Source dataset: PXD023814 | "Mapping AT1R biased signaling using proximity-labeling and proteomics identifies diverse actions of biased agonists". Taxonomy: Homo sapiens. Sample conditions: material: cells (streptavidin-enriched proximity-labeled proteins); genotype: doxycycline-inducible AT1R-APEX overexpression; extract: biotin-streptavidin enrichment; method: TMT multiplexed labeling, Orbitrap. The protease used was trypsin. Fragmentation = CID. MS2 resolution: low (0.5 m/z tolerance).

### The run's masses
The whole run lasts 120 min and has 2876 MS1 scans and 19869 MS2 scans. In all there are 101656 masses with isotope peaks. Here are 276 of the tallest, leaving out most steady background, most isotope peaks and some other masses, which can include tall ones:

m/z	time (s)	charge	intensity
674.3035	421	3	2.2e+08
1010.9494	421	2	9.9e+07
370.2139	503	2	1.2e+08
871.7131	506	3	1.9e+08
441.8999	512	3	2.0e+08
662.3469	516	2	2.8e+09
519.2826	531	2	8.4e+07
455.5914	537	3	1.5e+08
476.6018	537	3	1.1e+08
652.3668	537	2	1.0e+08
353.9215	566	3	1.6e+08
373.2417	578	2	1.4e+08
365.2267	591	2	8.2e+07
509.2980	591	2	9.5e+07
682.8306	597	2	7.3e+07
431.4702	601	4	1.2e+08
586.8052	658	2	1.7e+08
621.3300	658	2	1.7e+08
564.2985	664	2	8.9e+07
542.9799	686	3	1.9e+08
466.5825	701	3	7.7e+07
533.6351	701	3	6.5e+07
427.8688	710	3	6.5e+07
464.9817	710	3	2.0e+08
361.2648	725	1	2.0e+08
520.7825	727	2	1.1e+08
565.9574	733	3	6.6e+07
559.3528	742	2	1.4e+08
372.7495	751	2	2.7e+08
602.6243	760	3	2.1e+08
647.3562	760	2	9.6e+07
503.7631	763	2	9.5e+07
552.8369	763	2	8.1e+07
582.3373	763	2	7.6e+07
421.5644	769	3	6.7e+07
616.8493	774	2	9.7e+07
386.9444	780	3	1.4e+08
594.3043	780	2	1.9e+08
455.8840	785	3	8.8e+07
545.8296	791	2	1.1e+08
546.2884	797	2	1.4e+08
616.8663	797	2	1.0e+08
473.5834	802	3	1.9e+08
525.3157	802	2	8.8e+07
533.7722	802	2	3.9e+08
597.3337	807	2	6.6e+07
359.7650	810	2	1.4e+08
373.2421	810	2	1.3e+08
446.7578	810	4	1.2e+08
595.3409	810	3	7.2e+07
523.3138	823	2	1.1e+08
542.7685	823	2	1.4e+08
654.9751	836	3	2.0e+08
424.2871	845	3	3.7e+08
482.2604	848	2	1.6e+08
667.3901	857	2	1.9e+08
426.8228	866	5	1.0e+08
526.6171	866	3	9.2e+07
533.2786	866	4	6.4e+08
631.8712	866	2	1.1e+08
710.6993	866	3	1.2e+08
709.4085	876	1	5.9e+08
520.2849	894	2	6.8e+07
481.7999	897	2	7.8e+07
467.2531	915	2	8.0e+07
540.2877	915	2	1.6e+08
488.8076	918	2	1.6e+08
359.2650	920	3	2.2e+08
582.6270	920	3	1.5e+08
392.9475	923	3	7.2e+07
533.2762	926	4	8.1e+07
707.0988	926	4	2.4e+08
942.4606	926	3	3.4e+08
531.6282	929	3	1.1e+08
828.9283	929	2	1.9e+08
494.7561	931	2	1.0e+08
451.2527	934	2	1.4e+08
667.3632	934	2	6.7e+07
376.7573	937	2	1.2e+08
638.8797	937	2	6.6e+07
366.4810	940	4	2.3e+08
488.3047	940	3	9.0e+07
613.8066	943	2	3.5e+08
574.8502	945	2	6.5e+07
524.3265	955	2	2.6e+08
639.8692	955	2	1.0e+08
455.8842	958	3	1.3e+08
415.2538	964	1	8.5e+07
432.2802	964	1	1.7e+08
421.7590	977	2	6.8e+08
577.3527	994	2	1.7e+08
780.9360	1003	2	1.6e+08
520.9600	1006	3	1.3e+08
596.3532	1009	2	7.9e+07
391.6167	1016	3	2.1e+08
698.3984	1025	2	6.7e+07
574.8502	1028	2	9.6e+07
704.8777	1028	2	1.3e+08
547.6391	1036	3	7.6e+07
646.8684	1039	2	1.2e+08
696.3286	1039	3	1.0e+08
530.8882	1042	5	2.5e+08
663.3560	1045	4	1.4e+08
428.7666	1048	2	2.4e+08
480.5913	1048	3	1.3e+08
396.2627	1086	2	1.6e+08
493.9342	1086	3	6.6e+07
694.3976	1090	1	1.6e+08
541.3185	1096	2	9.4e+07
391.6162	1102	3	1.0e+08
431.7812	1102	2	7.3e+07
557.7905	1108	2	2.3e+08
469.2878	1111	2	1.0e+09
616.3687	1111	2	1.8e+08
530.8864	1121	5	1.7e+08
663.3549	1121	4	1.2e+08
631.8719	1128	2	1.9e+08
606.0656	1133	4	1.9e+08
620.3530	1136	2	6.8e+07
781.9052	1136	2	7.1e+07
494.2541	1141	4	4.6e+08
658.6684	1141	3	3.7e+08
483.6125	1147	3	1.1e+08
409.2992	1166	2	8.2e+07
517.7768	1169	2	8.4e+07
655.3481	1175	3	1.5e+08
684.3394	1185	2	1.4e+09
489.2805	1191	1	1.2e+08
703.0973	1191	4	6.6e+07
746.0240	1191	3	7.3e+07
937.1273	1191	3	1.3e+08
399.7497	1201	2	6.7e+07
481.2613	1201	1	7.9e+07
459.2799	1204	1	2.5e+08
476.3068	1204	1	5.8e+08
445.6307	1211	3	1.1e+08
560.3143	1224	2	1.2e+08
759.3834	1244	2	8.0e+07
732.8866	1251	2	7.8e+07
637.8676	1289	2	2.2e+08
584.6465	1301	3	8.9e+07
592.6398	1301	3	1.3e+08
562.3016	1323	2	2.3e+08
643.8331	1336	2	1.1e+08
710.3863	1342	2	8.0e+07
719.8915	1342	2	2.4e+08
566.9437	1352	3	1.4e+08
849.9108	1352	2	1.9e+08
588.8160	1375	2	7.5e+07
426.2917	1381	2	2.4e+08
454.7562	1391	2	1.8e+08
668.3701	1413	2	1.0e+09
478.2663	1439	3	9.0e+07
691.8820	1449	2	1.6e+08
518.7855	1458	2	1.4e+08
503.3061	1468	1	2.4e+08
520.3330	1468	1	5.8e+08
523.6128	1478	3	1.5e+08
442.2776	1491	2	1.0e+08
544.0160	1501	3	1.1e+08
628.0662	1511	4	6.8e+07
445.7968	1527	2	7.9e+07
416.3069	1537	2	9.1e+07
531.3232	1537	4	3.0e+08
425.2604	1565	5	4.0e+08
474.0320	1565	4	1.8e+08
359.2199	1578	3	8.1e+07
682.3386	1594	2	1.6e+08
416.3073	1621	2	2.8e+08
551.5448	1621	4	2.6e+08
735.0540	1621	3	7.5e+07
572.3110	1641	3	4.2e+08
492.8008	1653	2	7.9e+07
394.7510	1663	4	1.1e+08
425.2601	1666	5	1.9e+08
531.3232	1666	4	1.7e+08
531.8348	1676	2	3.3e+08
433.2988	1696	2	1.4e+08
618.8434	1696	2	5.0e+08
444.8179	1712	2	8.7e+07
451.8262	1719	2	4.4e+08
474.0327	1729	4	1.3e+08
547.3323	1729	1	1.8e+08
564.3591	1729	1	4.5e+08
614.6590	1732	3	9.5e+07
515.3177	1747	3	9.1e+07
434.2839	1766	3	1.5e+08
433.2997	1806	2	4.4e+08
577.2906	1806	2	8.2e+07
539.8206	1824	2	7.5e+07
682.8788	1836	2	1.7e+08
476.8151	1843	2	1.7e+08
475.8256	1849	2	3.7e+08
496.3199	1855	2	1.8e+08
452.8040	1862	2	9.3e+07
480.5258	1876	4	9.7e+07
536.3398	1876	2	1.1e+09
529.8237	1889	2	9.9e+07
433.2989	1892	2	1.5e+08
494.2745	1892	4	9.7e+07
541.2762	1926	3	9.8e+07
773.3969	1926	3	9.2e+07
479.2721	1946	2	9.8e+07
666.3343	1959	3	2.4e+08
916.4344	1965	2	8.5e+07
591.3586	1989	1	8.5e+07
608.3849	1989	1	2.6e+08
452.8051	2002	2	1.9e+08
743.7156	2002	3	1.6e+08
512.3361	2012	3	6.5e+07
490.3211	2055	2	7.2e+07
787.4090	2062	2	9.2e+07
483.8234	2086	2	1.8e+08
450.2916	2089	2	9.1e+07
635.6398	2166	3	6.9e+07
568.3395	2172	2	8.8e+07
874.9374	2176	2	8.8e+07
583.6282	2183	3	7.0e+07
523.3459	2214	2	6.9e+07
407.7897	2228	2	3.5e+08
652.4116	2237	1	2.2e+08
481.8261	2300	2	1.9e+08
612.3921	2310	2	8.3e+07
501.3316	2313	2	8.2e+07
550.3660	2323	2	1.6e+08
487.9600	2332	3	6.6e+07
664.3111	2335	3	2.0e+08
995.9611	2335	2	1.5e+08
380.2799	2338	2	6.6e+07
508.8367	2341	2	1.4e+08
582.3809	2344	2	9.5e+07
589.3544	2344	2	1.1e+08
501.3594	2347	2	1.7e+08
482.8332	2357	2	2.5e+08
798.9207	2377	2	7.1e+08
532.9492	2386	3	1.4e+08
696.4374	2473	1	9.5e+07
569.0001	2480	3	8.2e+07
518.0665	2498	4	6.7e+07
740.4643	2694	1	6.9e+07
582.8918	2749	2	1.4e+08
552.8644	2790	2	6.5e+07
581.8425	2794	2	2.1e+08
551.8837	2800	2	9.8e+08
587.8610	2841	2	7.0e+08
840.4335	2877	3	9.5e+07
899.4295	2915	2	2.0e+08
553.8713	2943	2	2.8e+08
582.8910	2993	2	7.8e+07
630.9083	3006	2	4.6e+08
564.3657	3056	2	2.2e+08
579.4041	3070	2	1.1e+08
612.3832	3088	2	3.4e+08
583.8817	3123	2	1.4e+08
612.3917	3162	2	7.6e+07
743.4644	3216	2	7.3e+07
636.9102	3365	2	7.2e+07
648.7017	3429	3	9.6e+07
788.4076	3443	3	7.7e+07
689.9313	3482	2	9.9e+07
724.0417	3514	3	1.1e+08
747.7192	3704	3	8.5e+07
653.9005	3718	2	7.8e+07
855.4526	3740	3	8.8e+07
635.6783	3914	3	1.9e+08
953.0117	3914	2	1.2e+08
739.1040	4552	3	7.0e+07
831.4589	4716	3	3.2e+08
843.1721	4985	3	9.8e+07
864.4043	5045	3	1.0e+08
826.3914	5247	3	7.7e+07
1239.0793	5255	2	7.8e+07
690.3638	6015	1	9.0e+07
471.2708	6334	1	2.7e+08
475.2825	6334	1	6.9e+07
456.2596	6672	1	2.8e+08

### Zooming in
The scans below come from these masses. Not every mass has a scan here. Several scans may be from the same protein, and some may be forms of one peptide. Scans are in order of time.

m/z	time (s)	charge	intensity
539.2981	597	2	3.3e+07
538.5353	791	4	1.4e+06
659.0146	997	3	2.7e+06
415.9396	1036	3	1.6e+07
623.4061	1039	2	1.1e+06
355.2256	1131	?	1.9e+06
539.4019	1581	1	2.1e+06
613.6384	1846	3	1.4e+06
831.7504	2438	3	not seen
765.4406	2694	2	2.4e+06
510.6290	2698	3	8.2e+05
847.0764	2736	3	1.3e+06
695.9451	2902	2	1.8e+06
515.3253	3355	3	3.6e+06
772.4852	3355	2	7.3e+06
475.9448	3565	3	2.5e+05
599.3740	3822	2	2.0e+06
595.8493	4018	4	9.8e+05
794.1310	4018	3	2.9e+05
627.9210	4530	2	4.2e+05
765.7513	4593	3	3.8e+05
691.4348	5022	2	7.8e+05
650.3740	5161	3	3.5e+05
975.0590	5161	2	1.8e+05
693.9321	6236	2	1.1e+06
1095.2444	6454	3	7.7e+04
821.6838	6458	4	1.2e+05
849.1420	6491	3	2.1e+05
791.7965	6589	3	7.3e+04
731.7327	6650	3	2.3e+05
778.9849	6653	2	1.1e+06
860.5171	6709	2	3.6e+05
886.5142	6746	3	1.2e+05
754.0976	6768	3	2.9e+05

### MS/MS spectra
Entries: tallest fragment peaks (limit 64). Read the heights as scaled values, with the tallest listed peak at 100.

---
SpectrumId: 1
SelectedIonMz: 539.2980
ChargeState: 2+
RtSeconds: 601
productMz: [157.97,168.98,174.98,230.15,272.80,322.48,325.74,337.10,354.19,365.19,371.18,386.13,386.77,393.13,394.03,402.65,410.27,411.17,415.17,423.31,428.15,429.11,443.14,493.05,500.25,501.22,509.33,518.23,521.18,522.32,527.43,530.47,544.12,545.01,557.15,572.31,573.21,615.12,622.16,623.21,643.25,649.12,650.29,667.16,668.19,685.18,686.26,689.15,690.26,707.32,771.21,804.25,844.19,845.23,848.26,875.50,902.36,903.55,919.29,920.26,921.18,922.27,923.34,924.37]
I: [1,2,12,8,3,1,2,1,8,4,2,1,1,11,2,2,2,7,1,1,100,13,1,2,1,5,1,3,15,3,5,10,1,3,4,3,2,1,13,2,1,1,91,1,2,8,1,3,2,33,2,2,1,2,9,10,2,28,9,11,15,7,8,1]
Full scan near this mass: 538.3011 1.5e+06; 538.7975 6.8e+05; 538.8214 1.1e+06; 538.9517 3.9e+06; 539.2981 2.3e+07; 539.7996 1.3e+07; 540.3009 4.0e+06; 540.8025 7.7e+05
Peaks accounted for: 428.15 y4, 650.29 b3, 707.32 b4, 903.55 b6, 521.18 b2, 429.11 y4 isotope, 622.16 a3, 174.98 y1, 393.13 b1, 530.47 p-H2O²⁺, 685.18 y6, 354.19 y3-NH3, 411.17 y4-NH3, 557.15 y5, 365.19 a1, 689.15 b4-H2O, 522.32 b2 isotope, 394.03 b1 isotope, 371.18 y3, 668.19 y6-NH3, 493.05 a2, 686.26 y6 isotope
Rank 1: (tmt)-YQEGPVR
Confidence: 0.99

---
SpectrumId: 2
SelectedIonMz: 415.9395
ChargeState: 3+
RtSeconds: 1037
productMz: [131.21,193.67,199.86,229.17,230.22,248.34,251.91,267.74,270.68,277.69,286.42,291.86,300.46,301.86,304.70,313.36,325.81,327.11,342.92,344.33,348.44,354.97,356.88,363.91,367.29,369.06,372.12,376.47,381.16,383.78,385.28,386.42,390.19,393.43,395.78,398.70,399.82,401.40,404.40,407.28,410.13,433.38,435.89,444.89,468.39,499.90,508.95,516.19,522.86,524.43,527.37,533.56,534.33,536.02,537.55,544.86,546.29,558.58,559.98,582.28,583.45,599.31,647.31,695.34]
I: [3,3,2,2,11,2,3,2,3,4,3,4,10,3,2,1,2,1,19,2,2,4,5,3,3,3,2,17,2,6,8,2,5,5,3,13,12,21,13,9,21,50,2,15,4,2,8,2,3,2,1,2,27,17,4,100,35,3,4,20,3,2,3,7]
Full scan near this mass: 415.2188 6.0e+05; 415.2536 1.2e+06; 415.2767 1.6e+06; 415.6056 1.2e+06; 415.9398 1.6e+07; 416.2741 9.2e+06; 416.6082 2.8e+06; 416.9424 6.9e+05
Peaks accounted for: 433.38 y2, 534.33 y3, 410.13 p-H2O³⁺, 582.28 b3-NH3, 376.47 y1, 300.46 b3²⁺, 407.28 b5²⁺, 356.88 b4²⁺, 468.39 b2-NH3, 583.45 b3-NH3 isotope, 435.89 b6²⁺
Rank 1: (tmt)-RVNLTGK(tmt)
Confidence: 0.99

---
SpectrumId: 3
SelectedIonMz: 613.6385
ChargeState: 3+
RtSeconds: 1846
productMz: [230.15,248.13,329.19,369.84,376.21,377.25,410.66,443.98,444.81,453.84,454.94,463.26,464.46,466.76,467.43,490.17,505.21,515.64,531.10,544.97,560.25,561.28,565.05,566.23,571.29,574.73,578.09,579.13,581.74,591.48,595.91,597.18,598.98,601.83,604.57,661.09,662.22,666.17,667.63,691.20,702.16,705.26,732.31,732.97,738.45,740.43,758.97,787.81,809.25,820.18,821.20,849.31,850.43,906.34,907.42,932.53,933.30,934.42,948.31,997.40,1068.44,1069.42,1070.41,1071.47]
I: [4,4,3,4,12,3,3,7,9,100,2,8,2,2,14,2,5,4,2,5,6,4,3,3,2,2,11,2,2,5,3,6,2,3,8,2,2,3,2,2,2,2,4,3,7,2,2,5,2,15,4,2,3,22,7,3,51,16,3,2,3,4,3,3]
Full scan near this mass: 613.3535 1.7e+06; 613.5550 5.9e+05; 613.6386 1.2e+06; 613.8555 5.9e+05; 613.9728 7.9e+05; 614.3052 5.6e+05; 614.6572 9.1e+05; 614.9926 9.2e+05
Peaks accounted for: 453.84 y6²⁺, 933.30 b6, 906.34 y6, 934.42 b6 isotope, 820.18 b5, 467.43 b6²⁺, 376.21 y1, 578.09 y3, 444.81 y6-H2O²⁺, 463.26 y2, 907.42 y6 isotope, 560.25 y3-H2O, 821.20 b5 isotope, 732.31 b11²⁺, 515.64 b7²⁺, 377.25 y1 isotope, 809.25 y5, 705.26 b4, 464.46 y2 isotope, 579.13 y3 isotope
Rank 1: (tmt)-SDLC(cam)DIPAC(cam)DSK(tmt)
Confidence: 0.99

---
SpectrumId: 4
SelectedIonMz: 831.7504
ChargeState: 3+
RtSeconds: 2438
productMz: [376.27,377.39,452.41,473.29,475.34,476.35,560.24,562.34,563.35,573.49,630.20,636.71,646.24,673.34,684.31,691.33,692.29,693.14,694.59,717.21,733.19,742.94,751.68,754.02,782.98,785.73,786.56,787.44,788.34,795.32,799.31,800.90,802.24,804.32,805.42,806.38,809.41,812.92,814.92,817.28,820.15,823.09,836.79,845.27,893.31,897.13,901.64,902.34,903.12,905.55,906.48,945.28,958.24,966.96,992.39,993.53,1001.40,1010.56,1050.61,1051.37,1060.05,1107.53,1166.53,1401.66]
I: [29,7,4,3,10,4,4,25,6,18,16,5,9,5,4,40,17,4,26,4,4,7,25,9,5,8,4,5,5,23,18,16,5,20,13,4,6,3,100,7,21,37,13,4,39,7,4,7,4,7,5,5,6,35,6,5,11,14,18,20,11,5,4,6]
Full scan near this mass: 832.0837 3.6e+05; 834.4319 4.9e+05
Peaks accounted for: 691.33 y4, 893.31 b13-H2O²⁺ or b13-NH3²⁺, 376.27 y1, 694.59 b9²⁺, 751.68 b10²⁺, 562.34 y3, 795.32 b11²⁺, 573.49 b7²⁺, 1050.61 b16-H2O²⁺, 692.29 y4 isotope, 630.20 b8²⁺, 836.79 b12-NH3²⁺ or b12-H2O²⁺, 1001.40 b15-NH3²⁺ or b15-H2O²⁺, 475.34 y2, 785.73 b11-H2O²⁺, 905.55 y6, 377.39 y1 isotope, 563.35 y3 isotope, 673.34 y4-H2O, 845.27 b12²⁺
Rank 1: (tmt)-SC(cam)HEC(cam)LELENSTIESVK(tmt)
Confidence: 0.99

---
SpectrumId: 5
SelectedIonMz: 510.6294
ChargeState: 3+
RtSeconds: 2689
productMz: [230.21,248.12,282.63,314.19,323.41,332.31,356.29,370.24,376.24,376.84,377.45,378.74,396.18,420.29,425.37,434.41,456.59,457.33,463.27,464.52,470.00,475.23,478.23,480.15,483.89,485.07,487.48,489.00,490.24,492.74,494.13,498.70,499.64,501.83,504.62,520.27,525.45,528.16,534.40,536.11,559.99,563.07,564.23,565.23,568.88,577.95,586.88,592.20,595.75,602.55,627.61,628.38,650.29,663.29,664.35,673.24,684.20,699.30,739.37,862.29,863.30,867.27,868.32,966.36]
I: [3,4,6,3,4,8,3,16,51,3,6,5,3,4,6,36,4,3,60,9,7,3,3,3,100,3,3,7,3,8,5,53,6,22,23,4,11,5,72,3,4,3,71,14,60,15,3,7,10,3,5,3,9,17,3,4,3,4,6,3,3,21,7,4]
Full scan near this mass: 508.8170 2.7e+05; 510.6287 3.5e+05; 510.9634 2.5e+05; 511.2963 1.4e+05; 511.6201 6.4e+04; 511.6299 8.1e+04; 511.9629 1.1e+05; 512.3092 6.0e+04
Peaks accounted for: 483.89 b7²⁺, 534.40 b8²⁺, 564.23 y3, 463.27 y2, 568.88 b9-H2O²⁺, 498.70 y7²⁺, 376.24 y1, 434.41 b6²⁺, 504.62 p-H2O³⁺, 867.27 b6, 663.29 y4, 370.24 b5²⁺, 577.95 b9²⁺, 565.23 y3 isotope, 525.45 b8-H2O²⁺, 332.31 y4²⁺, 868.32 b6 isotope, 592.20 b4, 739.37 b5, 966.36 b7, 478.23 b2, 396.18 y5²⁺, 664.35 y4 isotope
Rank 1: (tmt)-TFGGFQVTSK(tmt)
Confidence: 0.99

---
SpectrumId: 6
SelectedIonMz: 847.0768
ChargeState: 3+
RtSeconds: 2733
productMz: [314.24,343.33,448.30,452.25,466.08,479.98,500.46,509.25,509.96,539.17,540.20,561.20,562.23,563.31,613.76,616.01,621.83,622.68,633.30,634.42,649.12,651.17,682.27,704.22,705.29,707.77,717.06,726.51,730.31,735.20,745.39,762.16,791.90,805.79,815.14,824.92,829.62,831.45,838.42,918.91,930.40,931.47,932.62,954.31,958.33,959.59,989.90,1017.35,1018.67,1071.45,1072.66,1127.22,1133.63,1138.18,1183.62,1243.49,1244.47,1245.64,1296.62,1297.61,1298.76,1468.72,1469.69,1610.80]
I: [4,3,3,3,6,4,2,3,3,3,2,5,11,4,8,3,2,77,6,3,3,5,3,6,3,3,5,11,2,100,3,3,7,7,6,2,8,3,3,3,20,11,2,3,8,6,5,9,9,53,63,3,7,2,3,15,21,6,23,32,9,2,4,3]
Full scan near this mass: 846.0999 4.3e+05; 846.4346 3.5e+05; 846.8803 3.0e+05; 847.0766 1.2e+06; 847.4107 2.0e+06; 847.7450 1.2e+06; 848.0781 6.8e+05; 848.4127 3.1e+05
Peaks accounted for: 735.20 y13²⁺, 622.68 y11²⁺, 1071.45 b7, 1296.62 b9, 930.40 y8, 1243.49 y11, 931.47 y8 isotope, 562.23 y4, 726.51 y13-NH3²⁺, 1017.35 y9, 958.33 b6, 704.22 y6, 633.30 y5, 563.31 y4 isotope, 448.30 y3, 343.33 b1, 634.42 y5 isotope, 509.25 y9²⁺, 705.29 y6 isotope, 1468.72 y13
Rank 1: (tmt)-LPNC(cam)EDLPQPESPEAANC(cam)IR
Confidence: 0.99

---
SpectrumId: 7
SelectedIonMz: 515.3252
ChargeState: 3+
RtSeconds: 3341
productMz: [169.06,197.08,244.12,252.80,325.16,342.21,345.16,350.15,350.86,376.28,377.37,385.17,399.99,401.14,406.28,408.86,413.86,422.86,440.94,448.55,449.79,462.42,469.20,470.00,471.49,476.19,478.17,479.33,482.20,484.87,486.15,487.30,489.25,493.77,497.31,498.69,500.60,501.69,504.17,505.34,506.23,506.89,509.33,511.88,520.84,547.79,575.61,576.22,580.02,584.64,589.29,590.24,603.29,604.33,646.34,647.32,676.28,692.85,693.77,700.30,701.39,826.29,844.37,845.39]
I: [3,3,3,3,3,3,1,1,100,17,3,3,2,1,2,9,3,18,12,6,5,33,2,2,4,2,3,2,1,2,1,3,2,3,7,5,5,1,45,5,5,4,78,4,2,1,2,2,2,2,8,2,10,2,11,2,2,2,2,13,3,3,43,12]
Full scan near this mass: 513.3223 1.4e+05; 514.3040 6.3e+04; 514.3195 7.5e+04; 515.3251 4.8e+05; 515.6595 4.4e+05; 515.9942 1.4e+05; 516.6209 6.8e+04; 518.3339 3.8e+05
Peaks accounted for: 350.86 y4²⁺, 509.33 p-H2O³⁺, 504.17 y2, 844.37 b6, 462.42 b7-H2O²⁺, 422.86 b6²⁺, 376.28 y1, 700.30 y4, 440.94 y6-H2O²⁺, 845.39 b6 isotope, 646.34 b4, 603.29 y3, 589.29 b3, 505.34 y2 isotope, 377.37 y1 isotope, 478.17 y7²⁺, 701.39 y4 isotope, 476.19 b2, 520.84 b8²⁺, 647.32 b4 isotope, 604.33 y3 isotope, 590.24 b3 isotope
Rank 1: (tmt)-FVLGPTPVQK(tmt)
Confidence: 0.99

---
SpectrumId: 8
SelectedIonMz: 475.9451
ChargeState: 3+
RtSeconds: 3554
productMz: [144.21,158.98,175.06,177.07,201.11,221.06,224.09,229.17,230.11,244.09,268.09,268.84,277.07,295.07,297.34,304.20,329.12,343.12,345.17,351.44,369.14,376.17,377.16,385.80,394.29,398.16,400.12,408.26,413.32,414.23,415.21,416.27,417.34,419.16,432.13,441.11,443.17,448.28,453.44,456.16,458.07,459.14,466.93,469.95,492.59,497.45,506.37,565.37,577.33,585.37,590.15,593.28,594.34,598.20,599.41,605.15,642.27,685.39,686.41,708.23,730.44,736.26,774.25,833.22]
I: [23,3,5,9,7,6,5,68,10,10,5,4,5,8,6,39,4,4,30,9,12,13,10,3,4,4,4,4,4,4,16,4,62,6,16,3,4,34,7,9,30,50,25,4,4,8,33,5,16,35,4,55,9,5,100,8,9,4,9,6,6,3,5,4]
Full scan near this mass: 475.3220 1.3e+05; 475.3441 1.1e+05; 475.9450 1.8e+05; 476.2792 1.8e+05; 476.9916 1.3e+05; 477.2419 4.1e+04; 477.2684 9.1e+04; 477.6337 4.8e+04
Peaks accounted for: 599.41 b8²⁺, 229.17 y2, 417.34 y7²⁺, 593.28 b3, 506.37 b7²⁺, 415.21 y3, 369.14 y6²⁺, 594.34 b3 isotope, 456.16 b2, 565.37 a3, 394.29 b5²⁺, 416.27 y3 isotope, 343.12 b1, 158.98 immonium W, 736.26 y6
Rank 1: (tmt)-LLHPPSHWPL
Confidence: 0.99

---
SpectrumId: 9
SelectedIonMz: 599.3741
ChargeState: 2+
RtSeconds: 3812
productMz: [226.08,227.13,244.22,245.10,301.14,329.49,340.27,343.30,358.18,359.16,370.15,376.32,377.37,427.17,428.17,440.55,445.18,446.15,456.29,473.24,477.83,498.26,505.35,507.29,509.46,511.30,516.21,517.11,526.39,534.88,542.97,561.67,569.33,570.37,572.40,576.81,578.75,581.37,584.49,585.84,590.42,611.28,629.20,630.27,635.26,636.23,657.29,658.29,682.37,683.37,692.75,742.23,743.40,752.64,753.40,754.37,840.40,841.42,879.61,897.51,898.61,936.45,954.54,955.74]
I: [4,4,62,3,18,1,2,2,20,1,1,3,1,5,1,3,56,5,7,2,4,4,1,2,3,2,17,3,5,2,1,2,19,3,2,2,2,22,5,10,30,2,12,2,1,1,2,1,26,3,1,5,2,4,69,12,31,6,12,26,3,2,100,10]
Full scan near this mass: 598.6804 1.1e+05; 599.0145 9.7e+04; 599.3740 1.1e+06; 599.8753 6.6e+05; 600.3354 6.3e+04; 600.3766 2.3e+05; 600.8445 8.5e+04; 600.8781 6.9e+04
Peaks accounted for: 954.54 b8, 753.40 b5, 244.22 y2, 445.18 y5, 840.40 b6, 590.42 p-H2O²⁺, 682.37 b4, 897.51 b7, 358.18 y4, 569.33 b3, 301.14 y3, 516.21 y6, 629.20 y7, 879.61 b7-H2O, 754.37 b5 isotope, 456.29 b2, 841.42 b6 isotope, 427.17 y5-H2O, 446.15 y5 isotope, 742.23 y8, 498.26 y6-H2O, 226.08 y2-H2O, 570.37 b3 isotope, 517.11 y6 isotope, 898.61 b7 isotope, 683.37 b4 isotope, 630.27 y7 isotope, 936.45 b8-H2O, 743.40 y8 isotope, 359.16 y4 isotope
Rank 1: (tmt)-LIILASGGPQ
Confidence: 0.99

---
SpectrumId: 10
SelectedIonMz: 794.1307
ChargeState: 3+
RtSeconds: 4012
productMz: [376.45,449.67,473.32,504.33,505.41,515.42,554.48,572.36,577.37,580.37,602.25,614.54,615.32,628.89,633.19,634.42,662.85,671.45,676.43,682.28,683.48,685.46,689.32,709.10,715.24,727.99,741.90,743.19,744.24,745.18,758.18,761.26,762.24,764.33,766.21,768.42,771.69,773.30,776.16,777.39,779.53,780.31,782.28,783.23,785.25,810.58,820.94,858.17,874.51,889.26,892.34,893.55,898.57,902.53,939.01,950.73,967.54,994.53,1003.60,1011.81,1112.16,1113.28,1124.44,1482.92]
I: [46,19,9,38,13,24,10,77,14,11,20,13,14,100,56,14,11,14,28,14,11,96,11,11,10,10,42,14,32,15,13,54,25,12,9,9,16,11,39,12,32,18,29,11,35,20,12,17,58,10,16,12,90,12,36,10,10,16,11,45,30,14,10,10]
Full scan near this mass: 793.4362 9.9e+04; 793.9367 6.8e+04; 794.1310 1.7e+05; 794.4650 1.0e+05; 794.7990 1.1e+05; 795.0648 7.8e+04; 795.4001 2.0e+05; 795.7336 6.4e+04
Peaks accounted for: 628.89 b9²⁺, 685.46 b10²⁺, 898.57 y6, 572.36 b8²⁺, 874.51 b13²⁺, 633.19 y4, 761.26 y5, 376.45 y1, 1011.81 y7, 741.90 b11²⁺, 504.33 y3, 939.01 b14²⁺, 779.53 b5, 676.43 y10²⁺ or b10-H2O²⁺, 762.24 y5 isotope, 515.42 b7²⁺, 602.25 y14³⁺, 810.58 b12²⁺, 577.37 b3, 505.41 y3 isotope, 902.53 y14²⁺, 967.54 b15²⁺, 1482.92 b11
Rank 1: (tmt)-YAITTLHNLLLHQEGAK(tmt)
Confidence: 0.99

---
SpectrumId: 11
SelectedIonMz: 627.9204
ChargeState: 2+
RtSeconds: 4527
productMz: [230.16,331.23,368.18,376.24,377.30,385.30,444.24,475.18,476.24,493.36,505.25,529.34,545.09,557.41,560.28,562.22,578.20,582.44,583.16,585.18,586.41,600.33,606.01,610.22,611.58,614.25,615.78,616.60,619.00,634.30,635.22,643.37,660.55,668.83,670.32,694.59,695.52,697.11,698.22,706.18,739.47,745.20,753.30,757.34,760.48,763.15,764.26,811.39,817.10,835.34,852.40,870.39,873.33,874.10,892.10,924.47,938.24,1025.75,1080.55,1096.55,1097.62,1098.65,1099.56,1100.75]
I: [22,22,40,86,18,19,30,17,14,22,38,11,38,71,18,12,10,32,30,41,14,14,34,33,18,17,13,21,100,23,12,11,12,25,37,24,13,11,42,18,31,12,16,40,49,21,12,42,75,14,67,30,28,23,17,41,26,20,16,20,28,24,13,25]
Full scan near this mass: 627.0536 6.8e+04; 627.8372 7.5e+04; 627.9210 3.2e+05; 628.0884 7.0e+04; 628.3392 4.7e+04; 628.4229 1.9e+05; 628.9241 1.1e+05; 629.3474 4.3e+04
Peaks accounted for: 619.00 p-H2O²⁺, 852.40 b6-H2O, 698.22 y6, 811.39 y7, 924.47 y8, 585.18 y5, 757.34 b5, 670.32 b4, 870.39 b6, 444.24 b2, 1080.55 b8, 529.34 a3
Rank 1: (tmt)-TLLISIPLR
Confidence: 0.99

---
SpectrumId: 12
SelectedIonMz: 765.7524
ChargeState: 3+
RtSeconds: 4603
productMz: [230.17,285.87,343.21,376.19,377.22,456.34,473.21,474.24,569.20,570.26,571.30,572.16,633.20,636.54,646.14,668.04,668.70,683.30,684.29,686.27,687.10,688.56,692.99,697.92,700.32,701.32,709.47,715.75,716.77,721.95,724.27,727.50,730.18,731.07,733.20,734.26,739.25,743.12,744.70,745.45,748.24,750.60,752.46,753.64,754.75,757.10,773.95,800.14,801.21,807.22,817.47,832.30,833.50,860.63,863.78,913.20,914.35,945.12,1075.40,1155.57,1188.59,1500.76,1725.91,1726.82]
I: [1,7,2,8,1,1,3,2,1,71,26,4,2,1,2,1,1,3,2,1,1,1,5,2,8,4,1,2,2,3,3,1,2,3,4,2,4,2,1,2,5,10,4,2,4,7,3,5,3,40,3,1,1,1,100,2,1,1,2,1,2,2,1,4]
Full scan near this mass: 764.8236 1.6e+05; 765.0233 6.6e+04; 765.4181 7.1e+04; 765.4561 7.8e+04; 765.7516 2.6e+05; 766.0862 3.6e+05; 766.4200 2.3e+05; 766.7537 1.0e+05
Peaks accounted for: 863.78 b13²⁺, 570.26 y3, 807.22 b12²⁺, 571.30 y3 isotope, 750.60 b11²⁺, 700.32 b4, 376.19 y1, 285.87 y3²⁺, 701.32 b4 isotope, 473.21 y2, 377.22 y1 isotope
Rank 1: (tmt)-LDEIPDDEDLDLIPPK(tmt)
Confidence: 0.90

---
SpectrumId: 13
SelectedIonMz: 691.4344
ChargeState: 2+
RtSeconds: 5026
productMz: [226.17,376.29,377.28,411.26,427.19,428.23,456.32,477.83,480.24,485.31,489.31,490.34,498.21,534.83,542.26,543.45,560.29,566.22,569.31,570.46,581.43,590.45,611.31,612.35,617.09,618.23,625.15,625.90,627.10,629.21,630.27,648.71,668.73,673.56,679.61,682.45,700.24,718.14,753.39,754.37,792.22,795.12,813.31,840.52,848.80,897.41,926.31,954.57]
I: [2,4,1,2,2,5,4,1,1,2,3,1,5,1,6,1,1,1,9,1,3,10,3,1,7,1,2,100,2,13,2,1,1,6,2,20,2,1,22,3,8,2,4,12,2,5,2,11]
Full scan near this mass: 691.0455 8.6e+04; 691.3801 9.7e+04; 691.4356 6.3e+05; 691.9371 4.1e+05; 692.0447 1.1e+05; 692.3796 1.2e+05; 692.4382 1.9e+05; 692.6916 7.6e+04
Compared with scan 9, the neutral mass is about 184.12 Da heavier. Recurring here: scan 9's b2, b3, b5, b6, b7 and b8. Moved by the same mass: that scan's y3 to 485.31 (y5 here), y4 to 542.26 (y6 here), y5 to 629.21 (y7 here), y6 to 700.24 (y8 here), y7 to 813.31 (y9 here).
Peaks accounted for: 753.39 b5, 629.21 y7, 840.52 b6, 954.57 b8, 569.31 b3, 542.26 y6, 897.41 b7, 813.31 y9, 456.32 b2, 611.31 y7-H2O, 754.37 b5 isotope, 485.31 y5, 700.24 y8, 411.26 y4-NH3, 630.27 y7 isotope, 612.35 y7-H2O isotope, 543.45 y6 isotope, 570.46 b3 isotope
Rank 1: (tmt)-LIILASGGPQAL
Confidence: 0.99

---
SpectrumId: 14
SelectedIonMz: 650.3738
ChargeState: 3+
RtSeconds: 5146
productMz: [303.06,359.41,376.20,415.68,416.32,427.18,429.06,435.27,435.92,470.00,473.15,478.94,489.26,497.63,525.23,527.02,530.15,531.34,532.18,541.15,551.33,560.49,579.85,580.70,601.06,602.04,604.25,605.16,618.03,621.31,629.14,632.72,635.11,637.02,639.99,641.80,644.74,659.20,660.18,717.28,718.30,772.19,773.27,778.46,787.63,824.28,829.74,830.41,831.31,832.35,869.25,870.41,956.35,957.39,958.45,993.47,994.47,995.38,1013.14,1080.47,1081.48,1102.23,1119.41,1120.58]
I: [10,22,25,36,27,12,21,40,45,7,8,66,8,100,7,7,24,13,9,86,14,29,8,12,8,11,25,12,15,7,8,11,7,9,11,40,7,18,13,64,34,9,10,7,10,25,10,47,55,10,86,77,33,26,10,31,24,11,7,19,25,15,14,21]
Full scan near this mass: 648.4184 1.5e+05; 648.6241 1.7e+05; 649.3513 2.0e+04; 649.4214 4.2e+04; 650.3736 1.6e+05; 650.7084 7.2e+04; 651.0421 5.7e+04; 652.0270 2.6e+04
Peaks accounted for: 541.15 b7²⁺, 869.25 y7, 478.94 y8²⁺, 717.28 b4, 830.41 b5, 435.27 y7²⁺, 718.30 b4 isotope, 956.35 y8, 993.47 b6, 560.49 y9²⁺, 604.25 b3, 994.47 b6 isotope, 530.15 y4, 1080.47 b7, 659.20 y5, 1119.41 y9, 551.33 y9-H2O²⁺, 605.16 b3 isotope, 303.06 y2, 772.19 y6
Rank 1: (tmt)-FVQLLYSPIENIQR
Confidence: 0.99

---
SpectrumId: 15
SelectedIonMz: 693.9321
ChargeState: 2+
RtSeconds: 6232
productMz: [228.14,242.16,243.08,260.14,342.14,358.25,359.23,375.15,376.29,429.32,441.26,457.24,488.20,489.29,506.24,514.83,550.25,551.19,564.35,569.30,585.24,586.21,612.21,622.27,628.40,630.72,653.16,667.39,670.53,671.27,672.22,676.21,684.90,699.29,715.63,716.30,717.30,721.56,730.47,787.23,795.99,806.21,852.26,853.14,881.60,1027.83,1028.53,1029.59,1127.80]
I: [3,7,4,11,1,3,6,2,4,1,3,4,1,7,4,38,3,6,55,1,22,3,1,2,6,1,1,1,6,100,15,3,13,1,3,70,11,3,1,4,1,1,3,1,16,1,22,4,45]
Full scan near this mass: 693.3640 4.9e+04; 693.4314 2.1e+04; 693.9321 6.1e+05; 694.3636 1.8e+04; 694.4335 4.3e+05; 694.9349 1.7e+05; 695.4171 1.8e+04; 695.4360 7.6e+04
Peaks accounted for: 671.27 b4, 716.30 y6, 1127.80 b8, 1028.53 b7, 881.60 b6, 672.22 b4 isotope, 684.90 p-H2O²⁺, 260.14 y2, 717.30 y6 isotope, 242.16 y2-H2O, 489.29 y4-NH3, 359.23 y3, 457.24 b2, 506.24 y4, 1029.59 b7 isotope
Rank 1: (tmt)-LNTIPLFVQL
Confidence: 0.99

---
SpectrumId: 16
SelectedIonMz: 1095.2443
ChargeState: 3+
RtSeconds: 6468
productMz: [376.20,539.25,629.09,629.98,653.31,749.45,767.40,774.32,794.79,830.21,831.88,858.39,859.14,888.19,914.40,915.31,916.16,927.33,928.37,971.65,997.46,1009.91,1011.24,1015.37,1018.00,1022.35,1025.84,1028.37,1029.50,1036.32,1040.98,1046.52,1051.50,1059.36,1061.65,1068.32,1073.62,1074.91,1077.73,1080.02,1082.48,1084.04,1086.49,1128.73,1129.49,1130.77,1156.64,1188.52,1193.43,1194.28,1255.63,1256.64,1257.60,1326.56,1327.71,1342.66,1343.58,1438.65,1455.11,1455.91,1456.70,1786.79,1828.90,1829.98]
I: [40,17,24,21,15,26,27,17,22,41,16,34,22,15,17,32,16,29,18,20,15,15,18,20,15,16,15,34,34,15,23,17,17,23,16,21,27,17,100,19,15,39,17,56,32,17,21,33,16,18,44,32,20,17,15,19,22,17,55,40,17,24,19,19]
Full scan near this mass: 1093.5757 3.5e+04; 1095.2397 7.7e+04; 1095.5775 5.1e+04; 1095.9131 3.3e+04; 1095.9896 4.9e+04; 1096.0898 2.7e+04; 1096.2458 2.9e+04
Peaks accounted for: 1128.73 b20²⁺, 1455.11 b25²⁺, 1255.63 y8 or b10, 830.21 b14²⁺ or b6, 376.20 y1, 1028.37 y6, 858.39 b15²⁺, 915.31 b16²⁺, 927.33 y5, 767.40 y4, 794.79 b13²⁺, 1156.64 b9, 1015.37 b18²⁺ or y16²⁺, 971.65 b17²⁺, 1342.66 y9 or y22²⁺, 1829.98 b16 isotope, 1828.90 b16, 928.37 y5 isotope, 1438.65 y10-NH3, 539.25 y2, 653.31 y3
Rank 1: (tmt)-LLGSDDINVVTC(cam)AAGILSNLTC(cam)NNYK(tmt)
Confidence: 0.90

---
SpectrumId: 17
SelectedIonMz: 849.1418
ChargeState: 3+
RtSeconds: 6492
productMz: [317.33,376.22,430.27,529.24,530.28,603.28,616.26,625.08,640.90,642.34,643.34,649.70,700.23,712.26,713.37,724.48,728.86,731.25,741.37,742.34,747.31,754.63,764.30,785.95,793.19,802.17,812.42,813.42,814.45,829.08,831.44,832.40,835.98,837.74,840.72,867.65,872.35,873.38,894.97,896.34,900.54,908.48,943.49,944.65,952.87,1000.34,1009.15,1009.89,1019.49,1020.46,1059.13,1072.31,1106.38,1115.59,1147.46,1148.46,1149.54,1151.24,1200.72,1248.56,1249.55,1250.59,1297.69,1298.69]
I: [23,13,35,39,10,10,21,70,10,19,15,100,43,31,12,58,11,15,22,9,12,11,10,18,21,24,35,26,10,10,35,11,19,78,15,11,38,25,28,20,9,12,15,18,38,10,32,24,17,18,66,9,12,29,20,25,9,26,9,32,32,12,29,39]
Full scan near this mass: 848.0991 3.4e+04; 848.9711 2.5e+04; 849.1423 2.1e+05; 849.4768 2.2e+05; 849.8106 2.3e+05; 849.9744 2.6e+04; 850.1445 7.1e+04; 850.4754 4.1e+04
Peaks accounted for: 649.70 y12²⁺, 837.74 y15²⁺, 700.23 y13²⁺, 529.24 y5, 952.87 b15²⁺, 872.35 b6, 430.27 y4, 812.42 y8, 1009.15 b16²⁺, 1248.56 b9, 1297.69 y12, 873.38 b6 isotope, 802.17 b12²⁺, 741.37 b5, 896.34 b14²⁺, 1147.46 b8, 642.34 y6, 1019.49 b7, 943.49 y9, 867.65 b13²⁺, 764.30 y14²⁺, 530.28 y5 isotope, 742.34 b5 isotope, 1200.72 y11
Rank 1: (tmt)-LLDGLMFQTPQEMGLIVIAAR
Confidence: 0.99

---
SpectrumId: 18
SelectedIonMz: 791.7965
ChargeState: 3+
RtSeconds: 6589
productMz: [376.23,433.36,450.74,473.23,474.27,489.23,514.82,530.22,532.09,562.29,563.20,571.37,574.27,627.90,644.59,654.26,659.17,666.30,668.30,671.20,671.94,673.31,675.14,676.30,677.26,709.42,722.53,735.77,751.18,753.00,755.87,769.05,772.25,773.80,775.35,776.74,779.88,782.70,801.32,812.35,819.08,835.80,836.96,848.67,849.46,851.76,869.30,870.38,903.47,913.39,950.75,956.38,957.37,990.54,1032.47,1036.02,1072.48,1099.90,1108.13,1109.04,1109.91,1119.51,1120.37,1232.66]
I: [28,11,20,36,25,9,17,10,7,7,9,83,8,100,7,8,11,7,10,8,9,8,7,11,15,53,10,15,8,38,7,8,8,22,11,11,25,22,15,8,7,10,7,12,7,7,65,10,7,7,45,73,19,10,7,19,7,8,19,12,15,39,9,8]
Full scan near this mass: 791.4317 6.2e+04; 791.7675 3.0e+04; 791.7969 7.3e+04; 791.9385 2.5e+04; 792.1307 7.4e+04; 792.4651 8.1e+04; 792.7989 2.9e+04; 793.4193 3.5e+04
Relative to scan 14, this peptide measures about 424.27 Da heavier. Recurring here: scan 14's y4, y5, y6, y7, y8 and y9. Moved by the same mass, divided by the ion's charge: scan 14's b7²⁺ to 753.00 (b11²⁺ here).
Peaks accounted for: 627.90 b9²⁺, 571.37 b8²⁺, 956.38 y8, 869.30 y7, 709.42 b10²⁺, 1119.51 y9, 753.00 b11²⁺, 957.37 y8 isotope, 1036.02 b16²⁺, 801.32 b5 or b12²⁺, 659.17 y5, 870.38 y7 isotope, 530.22 y4, 1120.37 y9 isotope, 673.31 y11²⁺, 772.25 y6, 1232.66 y10, 654.26 b4, 913.39 b14-H2O²⁺
Rank 1: (tmt)-TIPLFVQLLYSPIENIQR
Confidence: 0.99

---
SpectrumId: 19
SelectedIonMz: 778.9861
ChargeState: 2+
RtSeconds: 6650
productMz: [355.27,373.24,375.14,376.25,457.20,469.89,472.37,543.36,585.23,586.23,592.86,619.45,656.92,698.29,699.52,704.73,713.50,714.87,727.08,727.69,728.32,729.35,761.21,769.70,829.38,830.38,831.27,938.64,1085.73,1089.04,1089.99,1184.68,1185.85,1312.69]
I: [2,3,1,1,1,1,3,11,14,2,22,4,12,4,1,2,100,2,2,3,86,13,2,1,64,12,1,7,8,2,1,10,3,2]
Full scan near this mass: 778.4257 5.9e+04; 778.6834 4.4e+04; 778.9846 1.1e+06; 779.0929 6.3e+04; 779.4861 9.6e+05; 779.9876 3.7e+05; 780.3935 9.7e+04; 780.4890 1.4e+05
Peaks accounted for: 728.32 b5, 829.38 y7, 729.35 b5 isotope, 830.38 y7 isotope, 1184.68 b9, 1085.73 b8, 938.64 b7, 619.45 y5, 373.24 y3, 1185.85 b9 isotope, 472.37 y4, 355.27 y3-H2O
Rank 1: (tmt)-GLNTIPLFVQLL
Confidence: 0.90

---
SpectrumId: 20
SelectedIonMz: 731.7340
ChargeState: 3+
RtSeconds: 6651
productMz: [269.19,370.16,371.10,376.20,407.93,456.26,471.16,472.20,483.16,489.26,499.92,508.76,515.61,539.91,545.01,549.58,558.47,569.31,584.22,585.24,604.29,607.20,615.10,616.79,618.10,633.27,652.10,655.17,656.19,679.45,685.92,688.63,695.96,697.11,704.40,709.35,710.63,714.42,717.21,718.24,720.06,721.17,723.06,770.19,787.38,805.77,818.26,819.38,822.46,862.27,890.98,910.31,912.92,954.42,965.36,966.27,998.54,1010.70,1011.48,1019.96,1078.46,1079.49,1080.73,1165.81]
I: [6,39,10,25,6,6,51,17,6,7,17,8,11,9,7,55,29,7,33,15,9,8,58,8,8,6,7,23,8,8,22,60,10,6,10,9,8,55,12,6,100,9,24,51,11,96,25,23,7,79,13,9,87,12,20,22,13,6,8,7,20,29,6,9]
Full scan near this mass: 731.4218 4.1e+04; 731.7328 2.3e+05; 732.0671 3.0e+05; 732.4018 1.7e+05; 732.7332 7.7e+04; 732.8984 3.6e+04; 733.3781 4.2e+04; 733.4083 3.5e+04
Peaks accounted for: 805.77 b13²⁺, 912.92 b15²⁺, 862.27 b14²⁺, 688.63 b11²⁺, 615.10 b10²⁺, 471.16 y4, 770.19 b12²⁺, 370.16 y3, 584.22 y5, 558.47 b9²⁺, 818.26 y7, 655.17 y6, 965.36 y8, 1078.46 y9, 472.20 y4 isotope, 585.24 y5 isotope, 371.10 y3 isotope, 539.91 y9²⁺, 508.76 b8²⁺, 618.10 b4, 656.19 y6 isotope, 679.45 b11-H2O²⁺, 1019.96 b17²⁺, 456.26 b2-H2O, 633.27 y11²⁺, 483.16 y8²⁺, 269.19 y2
Rank 1: (tmt)-MLGSPVDSVLFYAITTLH
Confidence: 0.90

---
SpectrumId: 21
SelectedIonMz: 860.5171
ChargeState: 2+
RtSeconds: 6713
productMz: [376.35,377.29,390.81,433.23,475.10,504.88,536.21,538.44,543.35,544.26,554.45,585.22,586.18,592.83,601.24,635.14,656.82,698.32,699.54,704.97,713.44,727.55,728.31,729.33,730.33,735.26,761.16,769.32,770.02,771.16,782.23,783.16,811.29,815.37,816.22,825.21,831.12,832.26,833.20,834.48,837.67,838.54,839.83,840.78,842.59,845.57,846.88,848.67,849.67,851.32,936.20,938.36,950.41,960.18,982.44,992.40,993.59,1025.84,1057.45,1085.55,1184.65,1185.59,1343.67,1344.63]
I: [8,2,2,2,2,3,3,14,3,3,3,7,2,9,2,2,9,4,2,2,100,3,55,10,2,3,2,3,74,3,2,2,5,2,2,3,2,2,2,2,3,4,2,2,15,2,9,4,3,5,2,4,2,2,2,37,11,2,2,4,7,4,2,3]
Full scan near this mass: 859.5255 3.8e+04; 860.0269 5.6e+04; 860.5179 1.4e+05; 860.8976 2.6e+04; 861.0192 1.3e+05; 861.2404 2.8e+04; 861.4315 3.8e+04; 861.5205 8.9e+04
Relative to scan 19, this peptide measures about 163.06 Da heavier. Shared peaks include scan 19's b5, b7, b8 and b9. Shifted by that mass: scan 19's y3 to 536.21 (y4 here), y4 to 635.14 (y5 here), y7 to 992.40 (y8 here).
Peaks accounted for: 728.31 b5, 992.40 y8, 993.59 y8 isotope, 729.33 b5 isotope, 1184.65 b9, 1085.55 b8, 938.36 b7, 1185.59 b9 isotope, 536.21 y4, 635.14 y5
Rank 1: (tmt)-GLNTIPLFVQLLY
Confidence: 0.80

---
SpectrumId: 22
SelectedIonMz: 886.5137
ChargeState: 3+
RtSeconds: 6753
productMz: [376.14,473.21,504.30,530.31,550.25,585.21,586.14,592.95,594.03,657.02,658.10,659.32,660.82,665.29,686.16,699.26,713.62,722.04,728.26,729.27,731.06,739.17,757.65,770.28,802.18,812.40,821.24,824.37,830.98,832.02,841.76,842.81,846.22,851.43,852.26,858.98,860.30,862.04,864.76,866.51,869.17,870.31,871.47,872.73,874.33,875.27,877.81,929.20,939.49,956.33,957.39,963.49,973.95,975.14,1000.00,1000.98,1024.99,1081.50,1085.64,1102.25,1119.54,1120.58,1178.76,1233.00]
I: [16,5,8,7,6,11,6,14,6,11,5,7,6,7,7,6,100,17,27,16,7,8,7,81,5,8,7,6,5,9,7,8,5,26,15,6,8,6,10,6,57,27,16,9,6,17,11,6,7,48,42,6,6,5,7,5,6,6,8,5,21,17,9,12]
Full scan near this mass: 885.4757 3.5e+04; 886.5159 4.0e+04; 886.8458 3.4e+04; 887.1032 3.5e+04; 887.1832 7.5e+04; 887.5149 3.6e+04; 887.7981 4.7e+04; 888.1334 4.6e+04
Relative to scan 18, the neutral mass is about 284.15 Da heavier. The peaks in common include scan 18's y4, y5, y7, y8 and y9. Moved by the same mass, divided by the ion's charge: scan 18's b8²⁺ to 713.62 (b11²⁺ here), b9²⁺ to 770.28 (b12²⁺ here).
Peaks accounted for: 713.62 b11²⁺, 770.28 b12²⁺, 869.17 y7, 956.33 y8, 728.26 b5, 870.31 y7 isotope, 1119.54 y9, 1120.58 y9 isotope, 729.27 b5 isotope, 592.95 b9²⁺, 1233.00 b20-H2O²⁺, 657.02 b10²⁺, 860.30 y14²⁺, 1085.64 b8, 659.32 y5, 530.31 y4, 1000.00 b16²⁺
Rank 1: (tmt)-GLNTIPLFVQLLYSPIENIQR
Confidence: 0.90

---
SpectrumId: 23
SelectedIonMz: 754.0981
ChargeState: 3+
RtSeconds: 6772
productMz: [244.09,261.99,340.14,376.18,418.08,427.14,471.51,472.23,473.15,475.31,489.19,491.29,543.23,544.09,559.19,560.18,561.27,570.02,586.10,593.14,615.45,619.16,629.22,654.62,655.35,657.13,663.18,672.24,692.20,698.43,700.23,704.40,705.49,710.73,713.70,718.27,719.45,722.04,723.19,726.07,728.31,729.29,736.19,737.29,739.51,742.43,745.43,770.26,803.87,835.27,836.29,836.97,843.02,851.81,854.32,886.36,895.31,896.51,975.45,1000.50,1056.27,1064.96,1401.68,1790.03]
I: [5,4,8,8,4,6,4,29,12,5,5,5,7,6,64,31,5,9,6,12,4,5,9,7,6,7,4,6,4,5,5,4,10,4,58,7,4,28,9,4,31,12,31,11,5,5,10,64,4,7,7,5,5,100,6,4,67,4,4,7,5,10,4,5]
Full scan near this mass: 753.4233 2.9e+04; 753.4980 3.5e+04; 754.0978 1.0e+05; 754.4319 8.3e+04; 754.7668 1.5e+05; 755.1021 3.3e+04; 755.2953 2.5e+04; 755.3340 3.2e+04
Relative to scan 22, this peptide measures about 397.25 Da lighter. Recurring here: that scan's b5, b9²⁺, b11²⁺ and b12²⁺. Shifted by that mass: scan 22's y5 to 261.99 (y2 here), y7 to 472.23 (y4 here), y8 to 559.19 (y5 here), y9 to 722.04 (y6 here).
Peaks accounted for: 851.81 b13²⁺, 895.31 b14²⁺, 770.26 b12²⁺, 559.19 y5, 713.70 b11²⁺, 728.31 b5, 560.18 y5 isotope, 472.23 y4, 722.04 y6, 729.29 b5 isotope, 473.15 y4 isotope, 593.14 b9²⁺, 1064.96 b17²⁺, 723.19 y6 isotope, 835.27 y7, 261.99 y2
Rank 1: (tmt)-GLNTIPLFVQLLYSPIEN
Confidence: 0.90

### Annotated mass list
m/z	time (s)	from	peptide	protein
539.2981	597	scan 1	(tmt)-YQEGPVR	HLCS
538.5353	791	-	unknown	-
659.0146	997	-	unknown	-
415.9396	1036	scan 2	(tmt)-RVNLTGK(tmt)	HLCS
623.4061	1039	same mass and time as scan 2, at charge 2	(tmt)-RVNLTGK(tmt)	HLCS
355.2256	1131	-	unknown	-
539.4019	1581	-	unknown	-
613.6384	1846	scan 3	(tmt)-SDLC(cam)DIPAC(cam)DSK(tmt)	ROR1
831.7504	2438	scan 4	(tmt)-SC(cam)HEC(cam)LELENSTIESVK(tmt)	HLCS
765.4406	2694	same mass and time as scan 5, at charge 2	(tmt)-TFGGFQVTSK(tmt)	HLCS
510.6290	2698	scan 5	(tmt)-TFGGFQVTSK(tmt)	HLCS
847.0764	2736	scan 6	(tmt)-LPNC(cam)EDLPQPESPEAANC(cam)IR	ROR1
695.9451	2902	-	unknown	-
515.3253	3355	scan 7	(tmt)-FVLGPTPVQK(tmt)	FRS2
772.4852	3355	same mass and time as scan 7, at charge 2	(tmt)-FVLGPTPVQK(tmt)	FRS2
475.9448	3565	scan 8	(tmt)-LLHPPSHWPL	CTNNB1
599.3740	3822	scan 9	(tmt)-LIILASGGPQ	CTNNB1
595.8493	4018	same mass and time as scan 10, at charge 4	(tmt)-YAITTLHNLLLHQEGAK(tmt)	CTNNB1
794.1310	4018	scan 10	(tmt)-YAITTLHNLLLHQEGAK(tmt)	CTNNB1
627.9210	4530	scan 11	(tmt)-TLLISIPLR	HLCS
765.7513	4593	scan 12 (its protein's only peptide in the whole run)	(tmt)-LDEIPDDEDLDLIPPK(tmt)	FAM219A (or a close relative) (rests on one peptide)
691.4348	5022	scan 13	(tmt)-LIILASGGPQAL	CTNNB1
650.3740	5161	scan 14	(tmt)-FVQLLYSPIENIQR	CTNNB1
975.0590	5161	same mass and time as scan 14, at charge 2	(tmt)-FVQLLYSPIENIQR	CTNNB1
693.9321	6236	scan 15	(tmt)-LNTIPLFVQL	CTNNB1 (or a close relative)
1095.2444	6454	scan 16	(tmt)-LLGSDDINVVTC(cam)AAGILSNLTC(cam)NNYK(tmt)	CTNNB1
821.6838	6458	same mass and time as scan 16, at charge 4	(tmt)-LLGSDDINVVTC(cam)AAGILSNLTC(cam)NNYK(tmt)	CTNNB1
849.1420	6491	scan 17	(tmt)-LLDGLMFQTPQEMGLIVIAAR	HLCS
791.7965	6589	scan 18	(tmt)-TIPLFVQLLYSPIENIQR	CTNNB1
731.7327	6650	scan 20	(tmt)-MLGSPVDSVLFYAITTLH	CTNNB1
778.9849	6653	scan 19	(tmt)-GLNTIPLFVQLL	CTNNB1
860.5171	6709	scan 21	(tmt)-GLNTIPLFVQLLY (uncertain)	CTNNB1, if the peptide is right
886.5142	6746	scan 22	(tmt)-GLNTIPLFVQLLYSPIENIQR	CTNNB1
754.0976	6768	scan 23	(tmt)-GLNTIPLFVQLLYSPIEN	CTNNB1

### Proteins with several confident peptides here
- Scans 1, 2, 4, 5, 11 and 17: 6 peptides of Biotin--protein ligase (HLCS, P50747). These scans cover residues 105-121, 154-160, 251-260, 291-297, 481-501 and 523-531 of its 726 residues.
- Scans 3 and 6: 2 peptides of Inactive tyrosine-protein kinase transmembrane receptor ROR1 (ROR1, Q01973). These scans cover residues 279-298 and 383-394 of its 937 residues.
- Scans 8, 9, 10, 13, 14, 15, 16, 18, 19, 20, 22 and 23: 12 peptides of Catenin beta-1 (CTNNB1, P35222). These scans cover residues 243-270, 313-324, 408-433, 497-506 and 592-612 of its 781 residues. 1 of the peptides could also come from a close relative. Scan 21 may belong here too.